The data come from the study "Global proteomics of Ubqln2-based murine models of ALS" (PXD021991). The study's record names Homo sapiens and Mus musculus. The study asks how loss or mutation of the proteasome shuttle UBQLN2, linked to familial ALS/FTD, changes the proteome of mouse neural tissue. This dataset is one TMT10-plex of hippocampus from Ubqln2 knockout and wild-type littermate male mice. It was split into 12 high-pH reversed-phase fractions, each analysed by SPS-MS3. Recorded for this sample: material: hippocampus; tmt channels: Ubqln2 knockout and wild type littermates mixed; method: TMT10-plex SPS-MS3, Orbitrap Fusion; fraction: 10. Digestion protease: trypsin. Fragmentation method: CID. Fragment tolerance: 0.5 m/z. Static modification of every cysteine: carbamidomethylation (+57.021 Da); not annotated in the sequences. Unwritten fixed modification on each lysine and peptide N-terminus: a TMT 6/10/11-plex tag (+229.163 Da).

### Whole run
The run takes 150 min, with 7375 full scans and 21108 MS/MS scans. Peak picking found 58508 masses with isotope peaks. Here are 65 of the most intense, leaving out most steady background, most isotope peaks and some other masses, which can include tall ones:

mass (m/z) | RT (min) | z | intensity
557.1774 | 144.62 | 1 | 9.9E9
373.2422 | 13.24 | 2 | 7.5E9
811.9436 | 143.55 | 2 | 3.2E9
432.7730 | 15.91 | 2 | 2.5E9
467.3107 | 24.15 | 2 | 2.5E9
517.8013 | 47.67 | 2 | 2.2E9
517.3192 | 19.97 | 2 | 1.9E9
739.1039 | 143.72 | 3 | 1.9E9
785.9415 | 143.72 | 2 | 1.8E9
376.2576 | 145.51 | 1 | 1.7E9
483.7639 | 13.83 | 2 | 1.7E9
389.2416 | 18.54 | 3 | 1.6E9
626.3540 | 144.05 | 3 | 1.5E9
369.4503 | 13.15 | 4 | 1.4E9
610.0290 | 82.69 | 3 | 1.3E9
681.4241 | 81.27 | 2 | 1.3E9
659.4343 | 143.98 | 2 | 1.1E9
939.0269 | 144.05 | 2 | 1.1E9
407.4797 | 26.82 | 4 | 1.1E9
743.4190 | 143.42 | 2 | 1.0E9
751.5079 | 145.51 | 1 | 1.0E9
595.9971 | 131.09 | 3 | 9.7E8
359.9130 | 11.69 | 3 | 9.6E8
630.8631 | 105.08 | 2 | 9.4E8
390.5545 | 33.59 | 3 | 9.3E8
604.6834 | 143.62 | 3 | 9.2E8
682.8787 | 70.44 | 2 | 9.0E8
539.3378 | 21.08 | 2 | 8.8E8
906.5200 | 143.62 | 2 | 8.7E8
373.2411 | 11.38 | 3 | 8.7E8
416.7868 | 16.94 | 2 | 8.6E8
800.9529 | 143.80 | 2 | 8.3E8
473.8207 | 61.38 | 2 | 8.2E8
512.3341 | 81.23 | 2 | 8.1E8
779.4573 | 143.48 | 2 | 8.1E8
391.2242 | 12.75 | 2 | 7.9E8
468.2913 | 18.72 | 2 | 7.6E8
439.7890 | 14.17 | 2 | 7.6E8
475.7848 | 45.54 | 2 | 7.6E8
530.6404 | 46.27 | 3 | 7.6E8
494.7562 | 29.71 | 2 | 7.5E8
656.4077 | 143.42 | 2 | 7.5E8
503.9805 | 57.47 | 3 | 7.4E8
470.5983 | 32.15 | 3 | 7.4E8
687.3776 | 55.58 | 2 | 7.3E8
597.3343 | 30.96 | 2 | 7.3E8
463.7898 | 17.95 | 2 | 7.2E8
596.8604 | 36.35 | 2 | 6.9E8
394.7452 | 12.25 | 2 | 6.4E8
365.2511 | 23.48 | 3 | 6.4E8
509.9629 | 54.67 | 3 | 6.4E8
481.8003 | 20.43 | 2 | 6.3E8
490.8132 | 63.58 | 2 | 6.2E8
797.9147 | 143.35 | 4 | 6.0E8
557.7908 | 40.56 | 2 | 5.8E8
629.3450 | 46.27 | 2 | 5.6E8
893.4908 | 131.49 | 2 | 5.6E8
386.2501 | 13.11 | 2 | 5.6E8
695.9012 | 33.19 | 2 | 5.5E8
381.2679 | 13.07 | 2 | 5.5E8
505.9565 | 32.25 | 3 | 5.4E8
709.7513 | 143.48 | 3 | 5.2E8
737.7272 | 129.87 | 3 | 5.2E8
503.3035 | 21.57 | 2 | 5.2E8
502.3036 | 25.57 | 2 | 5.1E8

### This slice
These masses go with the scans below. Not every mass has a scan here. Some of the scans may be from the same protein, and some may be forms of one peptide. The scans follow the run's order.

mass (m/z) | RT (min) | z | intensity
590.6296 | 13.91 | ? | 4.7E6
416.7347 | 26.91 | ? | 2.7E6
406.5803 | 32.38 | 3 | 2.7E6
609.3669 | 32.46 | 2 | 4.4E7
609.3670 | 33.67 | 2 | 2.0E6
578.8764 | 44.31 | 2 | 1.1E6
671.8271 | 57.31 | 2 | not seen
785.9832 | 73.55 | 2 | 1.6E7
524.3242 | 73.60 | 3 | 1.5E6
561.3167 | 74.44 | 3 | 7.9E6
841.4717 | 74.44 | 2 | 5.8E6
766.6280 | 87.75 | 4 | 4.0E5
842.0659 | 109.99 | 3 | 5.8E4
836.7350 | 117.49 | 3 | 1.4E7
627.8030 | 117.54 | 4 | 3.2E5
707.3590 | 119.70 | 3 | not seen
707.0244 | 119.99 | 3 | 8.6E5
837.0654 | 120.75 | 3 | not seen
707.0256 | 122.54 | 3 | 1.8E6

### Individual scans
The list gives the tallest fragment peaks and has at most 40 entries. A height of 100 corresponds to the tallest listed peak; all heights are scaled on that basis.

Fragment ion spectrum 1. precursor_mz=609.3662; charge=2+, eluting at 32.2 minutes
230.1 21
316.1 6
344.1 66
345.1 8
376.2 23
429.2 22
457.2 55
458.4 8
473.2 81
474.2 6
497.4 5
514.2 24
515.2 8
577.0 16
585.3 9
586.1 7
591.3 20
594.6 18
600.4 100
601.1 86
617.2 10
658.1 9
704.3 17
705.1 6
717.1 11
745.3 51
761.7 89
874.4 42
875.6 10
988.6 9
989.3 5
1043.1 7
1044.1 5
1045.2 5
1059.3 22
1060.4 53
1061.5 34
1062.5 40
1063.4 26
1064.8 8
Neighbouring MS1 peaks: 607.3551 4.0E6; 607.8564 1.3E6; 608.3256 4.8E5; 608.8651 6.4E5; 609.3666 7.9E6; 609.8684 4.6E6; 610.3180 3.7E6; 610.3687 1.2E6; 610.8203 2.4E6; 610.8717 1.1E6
Hits:
* NLGSGSPK (confidence 0.99)
Source protein: Dihydropyrimidinase-related protein 2 (Dpysl2, A0AAQ4VMY7)
Labelled peaks: 316.1 -> a1 | 344.1 -> b1 | 376.2 -> y1 | 429.2 -> a2 | 457.2 -> b2 | 458.4 -> b2+i | 473.2 -> y2 | 474.2 -> y2+i | 514.2 -> b3 | 515.2 -> b3+i | 600.4 -> prec-H2O^2 | 617.2 -> y4 | 658.1 -> b5 | 704.3 -> y5 | 705.1 -> y5+i | 745.3 -> b6 | 874.4 -> y7 | 875.6 -> y7+i

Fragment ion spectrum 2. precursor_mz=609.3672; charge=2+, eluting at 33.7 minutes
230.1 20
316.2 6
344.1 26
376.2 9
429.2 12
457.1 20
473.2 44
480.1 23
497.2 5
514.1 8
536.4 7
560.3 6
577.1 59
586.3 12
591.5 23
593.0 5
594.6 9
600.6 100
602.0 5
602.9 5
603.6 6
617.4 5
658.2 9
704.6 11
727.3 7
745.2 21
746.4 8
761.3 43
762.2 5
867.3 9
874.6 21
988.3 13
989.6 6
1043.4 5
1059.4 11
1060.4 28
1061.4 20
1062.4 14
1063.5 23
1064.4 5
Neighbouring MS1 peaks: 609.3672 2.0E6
Same precursor as scan 1, but 2 min later. The peaks in common include scan 1's b2, b3, b5, b6, y1, y2, y4 and y7.
Hits:
* NLGSGSPK (confidence 0.99)
Source protein: Dihydropyrimidinase-related protein 2 (Dpysl2, A0AAQ4VMY7)
Labelled peaks: 316.2 -> a1 | 344.1 -> b1 | 376.2 -> y1 | 429.2 -> a2 | 457.1 -> b2 | 473.2 -> y2 | 497.2 -> b3-NH3 | 514.1 -> b3 | 560.3 -> y3 | 600.6 -> prec-H2O^2 | 617.4 -> y4 | 658.2 -> b5 | 727.3 -> b6-H2O | 745.2 -> b6 | 746.4 -> b6+i | 761.3 -> y6 | 762.2 -> y6+i | 874.6 -> y7

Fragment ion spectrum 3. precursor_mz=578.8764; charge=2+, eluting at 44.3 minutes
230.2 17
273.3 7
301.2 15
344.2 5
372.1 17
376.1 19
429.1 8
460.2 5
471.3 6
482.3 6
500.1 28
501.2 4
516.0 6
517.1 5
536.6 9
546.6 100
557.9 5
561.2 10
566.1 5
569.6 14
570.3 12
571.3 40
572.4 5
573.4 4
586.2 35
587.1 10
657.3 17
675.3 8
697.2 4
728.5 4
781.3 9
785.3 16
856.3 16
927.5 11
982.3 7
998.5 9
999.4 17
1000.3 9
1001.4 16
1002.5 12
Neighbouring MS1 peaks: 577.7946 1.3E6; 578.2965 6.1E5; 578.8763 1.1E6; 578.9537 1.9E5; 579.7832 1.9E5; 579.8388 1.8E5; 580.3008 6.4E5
Hits:
* AAGAAPLK (confidence 0.99)
Source protein: Protein bassoon (Bsn, O88737)
Labelled peaks: 301.2 -> b1 | 344.2 -> a2 | 372.1 -> b2 | 376.1 -> y1 | 429.1 -> b3 | 471.3 -> y2-H2O | 500.1 -> b4 | 501.2 -> b4+i | 569.6 -> prec-H2O^2 | 571.3 -> b5 | 572.4 -> b5+i | 586.2 -> y3 | 587.1 -> y3+i | 657.3 -> y4 | 728.5 -> y5 | 781.3 -> b7 | 785.3 -> y6 | 856.3 -> y7

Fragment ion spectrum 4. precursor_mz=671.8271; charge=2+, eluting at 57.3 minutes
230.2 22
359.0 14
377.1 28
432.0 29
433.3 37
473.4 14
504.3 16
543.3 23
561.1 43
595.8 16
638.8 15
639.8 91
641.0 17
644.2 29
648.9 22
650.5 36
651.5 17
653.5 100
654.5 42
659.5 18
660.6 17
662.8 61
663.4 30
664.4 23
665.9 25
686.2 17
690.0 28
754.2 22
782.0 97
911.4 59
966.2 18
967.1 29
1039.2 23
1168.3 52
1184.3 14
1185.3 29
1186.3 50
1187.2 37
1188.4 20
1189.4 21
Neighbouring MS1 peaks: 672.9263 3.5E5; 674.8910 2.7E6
Hits:
* FFEEEQER (confidence 0.99)
Source protein: Trafficking kinesin-binding protein 1 (Trak1, Q6PD31)
Labelled peaks: 377.1 -> b1 | 432.0 -> y3 | 561.1 -> y4 | 653.5 -> b3 | 654.5 -> b3+i | 662.8 -> prec-H2O^2 | 663.4 -> prec-NH3^2 | 690.0 -> y5 | 754.2 -> a4 | 782.0 -> b4 | 911.4 -> b5 | 966.2 -> y7 | 1039.2 -> b6 | 1168.3 -> b7

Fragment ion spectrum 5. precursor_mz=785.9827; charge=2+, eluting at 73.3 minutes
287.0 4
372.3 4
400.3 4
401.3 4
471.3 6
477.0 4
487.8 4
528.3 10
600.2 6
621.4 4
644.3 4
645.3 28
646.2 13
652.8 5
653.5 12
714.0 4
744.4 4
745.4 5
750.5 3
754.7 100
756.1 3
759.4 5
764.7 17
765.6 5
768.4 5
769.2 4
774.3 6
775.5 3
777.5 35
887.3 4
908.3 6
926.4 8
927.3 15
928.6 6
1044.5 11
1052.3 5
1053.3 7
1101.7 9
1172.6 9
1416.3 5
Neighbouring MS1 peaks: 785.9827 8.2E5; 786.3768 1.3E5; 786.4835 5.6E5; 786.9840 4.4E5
Hits:
* GLAGPTTVPATK (confidence 0.99)
Source protein: Protein bassoon (Bsn, O88737)
Labelled peaks: 287.0 -> b1 | 372.3 -> a2 | 400.3 -> b2 | 471.3 -> b3 | 528.3 -> b4 | 645.3 -> y4 | 646.2 -> y4+i | 744.4 -> y5 | 926.4 -> b8 | 928.6 -> y7-H2O

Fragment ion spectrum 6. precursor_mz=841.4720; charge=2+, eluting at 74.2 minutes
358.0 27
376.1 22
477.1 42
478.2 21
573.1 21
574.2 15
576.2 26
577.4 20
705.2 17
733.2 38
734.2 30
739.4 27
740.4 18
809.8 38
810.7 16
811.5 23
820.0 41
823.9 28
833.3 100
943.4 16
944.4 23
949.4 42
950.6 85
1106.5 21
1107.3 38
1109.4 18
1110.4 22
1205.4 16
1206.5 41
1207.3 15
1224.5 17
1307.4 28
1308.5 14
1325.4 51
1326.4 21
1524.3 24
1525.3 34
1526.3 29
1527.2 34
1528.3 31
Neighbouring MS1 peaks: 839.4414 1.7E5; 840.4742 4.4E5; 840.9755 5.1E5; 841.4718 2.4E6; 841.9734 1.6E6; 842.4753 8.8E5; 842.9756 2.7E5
Hits:
* QTNCPLYVTK (confidence 0.99)
Source protein: Dihydropyrimidinase-related protein 2 (Dpysl2, A0AAQ4VMY7) (or a close relative)
Labelled peaks: 358.0 -> b1 | 376.1 -> y1 | 477.1 -> y2 | 573.1 -> b3 | 576.2 -> y3 | 705.2 -> a4 | 733.2 -> b4 | 739.4 -> y4 | 833.3 -> prec-NH3^2 | 943.4 -> b6 | 949.4 -> y6 | 1106.5 -> b7 | 1109.4 -> y7 | 1205.4 -> b8 | 1206.5 -> y8-NH3 | 1207.3 -> y8-NH3+i

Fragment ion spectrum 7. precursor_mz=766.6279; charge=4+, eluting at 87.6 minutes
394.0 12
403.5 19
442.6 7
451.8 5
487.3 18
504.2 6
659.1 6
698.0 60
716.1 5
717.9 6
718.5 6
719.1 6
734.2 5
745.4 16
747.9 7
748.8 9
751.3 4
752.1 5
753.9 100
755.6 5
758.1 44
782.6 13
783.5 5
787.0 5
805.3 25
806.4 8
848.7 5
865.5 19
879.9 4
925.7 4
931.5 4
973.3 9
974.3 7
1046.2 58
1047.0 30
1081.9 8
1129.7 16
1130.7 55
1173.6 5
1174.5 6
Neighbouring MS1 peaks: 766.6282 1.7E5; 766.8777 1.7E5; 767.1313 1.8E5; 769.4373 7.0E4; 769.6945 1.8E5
Hits:
* SSVSQSPAPTYPSDSHYTSLEQNVPR (confidence 0.60)
* another sequence or form (confidence 0.40)
Source protein: Protein bassoon (Bsn, O88737), if the peptide is right
Labelled peaks: 487.3 -> b8^2 | 698.0 -> y18^3 | 718.5 -> b5 | 753.9 -> y20^3 | 782.6 -> y21^3 | 805.3 -> b6 | 806.4 -> b6+i | 865.5 -> y15^2 | 973.3 -> b8 | 974.3 -> b8+i | 1046.2 -> y18^2 | 1129.7 -> y20^2 | 1173.6 -> y21^2

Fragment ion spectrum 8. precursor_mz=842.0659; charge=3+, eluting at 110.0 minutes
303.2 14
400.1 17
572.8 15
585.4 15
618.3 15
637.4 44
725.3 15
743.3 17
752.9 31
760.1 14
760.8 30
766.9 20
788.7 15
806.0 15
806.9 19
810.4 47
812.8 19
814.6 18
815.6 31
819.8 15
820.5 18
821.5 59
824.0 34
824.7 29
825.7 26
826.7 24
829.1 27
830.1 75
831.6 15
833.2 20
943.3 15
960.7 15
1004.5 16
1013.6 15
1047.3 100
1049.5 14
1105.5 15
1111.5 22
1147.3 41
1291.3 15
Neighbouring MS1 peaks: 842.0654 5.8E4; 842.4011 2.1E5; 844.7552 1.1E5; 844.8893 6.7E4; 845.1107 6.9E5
Hits:
* GLPSSASDM[Oxidation]SLQTEEQWEAGR (confidence 0.90)
Source protein: Protein bassoon (Bsn, O88737)
Labelled peaks: 303.2 -> y3 | 400.1 -> b2 | 618.3 -> y5 | 637.4 -> b11-H2O^2 | 760.8 -> b13^2 | 1004.5 -> y8 | 1047.3 -> b17^2 | 1105.5 -> y9 | 1111.5 -> b18^2 | 1147.3 -> b19^2

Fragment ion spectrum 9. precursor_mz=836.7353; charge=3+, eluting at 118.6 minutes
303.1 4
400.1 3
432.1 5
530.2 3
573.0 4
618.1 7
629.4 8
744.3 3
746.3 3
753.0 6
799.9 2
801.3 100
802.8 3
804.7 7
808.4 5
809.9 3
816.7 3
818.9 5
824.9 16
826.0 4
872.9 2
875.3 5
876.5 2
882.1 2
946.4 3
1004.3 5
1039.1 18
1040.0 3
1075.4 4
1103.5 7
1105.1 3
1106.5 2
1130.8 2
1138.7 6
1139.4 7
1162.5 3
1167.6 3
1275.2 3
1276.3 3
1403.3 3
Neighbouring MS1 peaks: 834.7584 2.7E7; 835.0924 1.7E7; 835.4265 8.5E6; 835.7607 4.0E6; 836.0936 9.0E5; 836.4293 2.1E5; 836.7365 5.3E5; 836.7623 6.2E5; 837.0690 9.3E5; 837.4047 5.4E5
Compared with scan 8, this peptide measures about 15.99 Da lighter. Recurring here: scan 8's b2, y3, y5 and y8. Moved by the same mass, divided by the ion's charge: that scan's b13^2 to 753.0, b17^2 to 1039.1, b18^2 to 1103.5.
Hits:
* GLPSSASDMSLQTEEQWEAGR (confidence 0.90)
Source protein: Protein bassoon (Bsn, O88737)
Labelled peaks: 303.1 -> y3 | 400.1 -> b2 | 432.1 -> y4 | 618.1 -> y5 | 629.4 -> b11-H2O^2 | 746.3 -> y6 | 753.0 -> b13^2 | 801.3 -> a7 | 808.4 -> b14-H2O^2 | 872.9 -> b15-H2O^2 | 875.3 -> y7 | 876.5 -> y7+i | 1004.3 -> y8 | 1039.1 -> b17^2 | 1075.4 -> b9 | 1103.5 -> b18^2 | 1162.5 -> b10 | 1167.6 -> b20^2

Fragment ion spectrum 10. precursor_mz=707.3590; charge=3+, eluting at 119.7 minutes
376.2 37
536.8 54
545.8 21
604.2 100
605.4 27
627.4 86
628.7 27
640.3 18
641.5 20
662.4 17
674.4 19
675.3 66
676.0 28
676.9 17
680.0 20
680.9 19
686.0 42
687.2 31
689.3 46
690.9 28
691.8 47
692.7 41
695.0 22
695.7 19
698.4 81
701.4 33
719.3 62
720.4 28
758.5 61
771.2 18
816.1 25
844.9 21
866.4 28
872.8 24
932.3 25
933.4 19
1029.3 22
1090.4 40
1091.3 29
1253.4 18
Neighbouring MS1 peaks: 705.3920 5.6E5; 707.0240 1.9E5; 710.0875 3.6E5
Hits:
* QFLNAESAYM[Oxidation]DPMK via the M+1 peak (confidence 0.90)
Source protein: Protein bassoon (Bsn, O88737)
Labelled peaks: 376.2 -> y1 | 536.8 -> b8-H2O^2 | 545.8 -> b8^2 | 604.2 -> y3 | 605.4 -> y3+i | 627.4 -> b9^2 | 691.8 -> b10-H2O^2 | 719.3 -> y4 | 720.4 -> y4+i | 758.5 -> b11^2 | 866.4 -> y5 | 1029.3 -> y6 | 1090.4 -> b8 | 1091.3 -> b8+i

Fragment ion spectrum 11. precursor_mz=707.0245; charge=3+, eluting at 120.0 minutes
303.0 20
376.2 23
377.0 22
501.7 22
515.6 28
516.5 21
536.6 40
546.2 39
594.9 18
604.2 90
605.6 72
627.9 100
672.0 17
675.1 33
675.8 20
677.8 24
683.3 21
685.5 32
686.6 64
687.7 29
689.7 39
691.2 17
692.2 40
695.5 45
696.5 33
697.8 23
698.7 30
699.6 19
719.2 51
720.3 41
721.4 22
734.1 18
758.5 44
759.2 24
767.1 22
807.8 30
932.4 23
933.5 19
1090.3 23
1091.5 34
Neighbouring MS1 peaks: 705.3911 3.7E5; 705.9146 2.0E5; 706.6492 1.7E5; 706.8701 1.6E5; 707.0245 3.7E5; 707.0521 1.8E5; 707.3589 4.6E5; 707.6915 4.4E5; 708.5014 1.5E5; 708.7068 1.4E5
Hits:
* QFLNAESAYM[Oxidation]DPMK (confidence 0.90)
Source protein: Protein bassoon (Bsn, O88737)
Labelled peaks: 376.2 -> y1 | 536.6 -> b8-H2O^2 | 546.2 -> b8^2 | 604.2 -> y3 | 719.2 -> y4 | 758.5 -> b11^2 | 807.8 -> y12^2 | 932.4 -> b6 | 1090.3 -> b8

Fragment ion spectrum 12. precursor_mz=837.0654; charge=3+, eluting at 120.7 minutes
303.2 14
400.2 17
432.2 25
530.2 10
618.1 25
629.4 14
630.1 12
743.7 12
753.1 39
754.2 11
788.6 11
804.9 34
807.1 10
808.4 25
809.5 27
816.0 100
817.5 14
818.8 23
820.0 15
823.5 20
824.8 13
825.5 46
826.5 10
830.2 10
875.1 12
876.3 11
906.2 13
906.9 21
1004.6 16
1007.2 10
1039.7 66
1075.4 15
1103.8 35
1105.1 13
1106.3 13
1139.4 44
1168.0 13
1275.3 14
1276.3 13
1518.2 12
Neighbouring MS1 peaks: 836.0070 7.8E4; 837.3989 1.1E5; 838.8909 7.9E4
Compared with scan 9, the neutral mass is about 0.99 Da heavier. Recurring here: scan 9's b2, b9, b13^2, b18^2, b20^2, y3 and y4.
Hits:
* GLPSSASDMSLQTEEQ[Deamidated]WEAGR (confidence 0.50)
* GLPSSASDMSLQ[Deamidated]TEEQWEAGR (confidence 0.25)
* GLPSSASDMSLQTEEQWEAGR via the M+1 peak (confidence 0.05)
* another sequence or form (confidence 0.20)
Source protein: Protein bassoon (Bsn, O88737), if the peptide is right
Labelled peaks (best match): 303.2 -> y3 | 400.2 -> b2 | 432.2 -> y4 | 618.1 -> y5 or y10^2 | 629.4 -> b11-H2O^2 | 743.7 -> b13-H2O^2 | 753.1 -> b13^2 | 808.4 -> b14-H2O^2 | 817.5 -> b14^2 | 1007.2 -> y18^2 | 1039.7 -> b17^2 | 1075.4 -> b9 | 1103.8 -> b18^2 | 1106.3 -> y9 | 1139.4 -> b19^2 | 1168.0 -> b20^2

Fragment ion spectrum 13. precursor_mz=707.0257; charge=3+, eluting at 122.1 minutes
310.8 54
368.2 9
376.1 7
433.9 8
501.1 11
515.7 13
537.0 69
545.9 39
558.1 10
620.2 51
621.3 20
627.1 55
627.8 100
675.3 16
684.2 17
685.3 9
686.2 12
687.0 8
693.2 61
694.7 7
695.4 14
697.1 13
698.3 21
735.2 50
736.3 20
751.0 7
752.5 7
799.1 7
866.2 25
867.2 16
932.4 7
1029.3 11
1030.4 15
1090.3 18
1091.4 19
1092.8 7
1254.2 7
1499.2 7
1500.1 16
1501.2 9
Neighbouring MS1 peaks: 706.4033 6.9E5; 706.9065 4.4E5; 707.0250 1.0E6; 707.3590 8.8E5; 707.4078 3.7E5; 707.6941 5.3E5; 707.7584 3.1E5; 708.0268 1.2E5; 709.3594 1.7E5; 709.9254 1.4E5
Same precursor as scan 11, but 2 min later. A modification may sit on another residue here, which would move the fragments between the two sites. Shared peaks include scan 11's b6, b8, b8^2 and y1.
Hits:
* QFLNAESAYMDPM[Oxidation]K (confidence 0.99)
Source protein: Protein bassoon (Bsn, O88737)
Labelled peaks: 310.8 -> y3^2 | 368.2 -> y4^2 | 376.1 -> y1 | 433.9 -> y5^2 | 501.1 -> b7-H2O^2 | 537.0 -> b8-H2O^2 | 545.9 -> b8^2 | 620.2 -> y3 | 621.3 -> y3+i | 627.8 -> b9^2 | 684.2 -> b10-H2O^2 or b10-NH3^2 | 693.2 -> b10^2 | 694.7 -> y10^2 | 735.2 -> y4 | 736.3 -> y4+i | 866.2 -> y5 | 867.2 -> y5+i | 932.4 -> b6 | 1029.3 -> y6 | 1090.3 -> b8

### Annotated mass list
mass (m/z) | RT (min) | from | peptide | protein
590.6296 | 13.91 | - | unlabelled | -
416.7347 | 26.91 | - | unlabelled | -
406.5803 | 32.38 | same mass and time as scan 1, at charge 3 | NLGSGSPK | Dpysl2
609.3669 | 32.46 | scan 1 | NLGSGSPK | Dpysl2
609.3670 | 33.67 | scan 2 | NLGSGSPK | Dpysl2
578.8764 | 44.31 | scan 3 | AAGAAPLK | Bsn
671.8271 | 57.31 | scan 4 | FFEEEQER | Trak1
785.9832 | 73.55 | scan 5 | GLAGPTTVPATK | Bsn
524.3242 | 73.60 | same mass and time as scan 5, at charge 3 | GLAGPTTVPATK | Bsn
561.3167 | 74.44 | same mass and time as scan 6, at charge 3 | QTNCPLYVTK | Dpysl2 (or a close relative)
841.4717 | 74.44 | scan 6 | QTNCPLYVTK | Dpysl2 (or a close relative)
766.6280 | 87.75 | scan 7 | SSVSQSPAPTYPSDSHYTSLEQNVPR (uncertain) | Bsn, if the peptide is right
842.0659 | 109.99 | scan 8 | GLPSSASDM[Oxidation]SLQTEEQWEAGR | Bsn
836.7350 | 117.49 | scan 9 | GLPSSASDMSLQTEEQWEAGR | Bsn
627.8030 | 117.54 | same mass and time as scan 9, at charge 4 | GLPSSASDMSLQTEEQWEAGR | Bsn
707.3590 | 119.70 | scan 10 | QFLNAESAYM[Oxidation]DPMK via the M+1 peak | Bsn
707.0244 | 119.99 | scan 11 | QFLNAESAYM[Oxidation]DPMK | Bsn
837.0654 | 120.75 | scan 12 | GLPSSASDMSLQTEEQ[Deamidated]WEAGR (uncertain) | Bsn, if the peptide is right
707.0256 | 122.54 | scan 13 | QFLNAESAYMDPM[Oxidation]K | Bsn

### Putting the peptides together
- Scans 1, 2 and 6: 2 peptides of Dihydropyrimidinase-related protein 2 (Dpysl2, A0AAQ4VMY7). These scans cover residues 22-29 and 346-355 of its 673 residues. 1 of the peptides could also come from a close relative.
- Scans 3, 5, 8, 9, 10, 11 and 13: 4 peptides of Protein bassoon (Bsn, O88737). These scans cover residues 546-553, 1300-1313, 2538-2558 and 2935-2946 of its 3942 residues. Scans 7 and 12 may belong here too.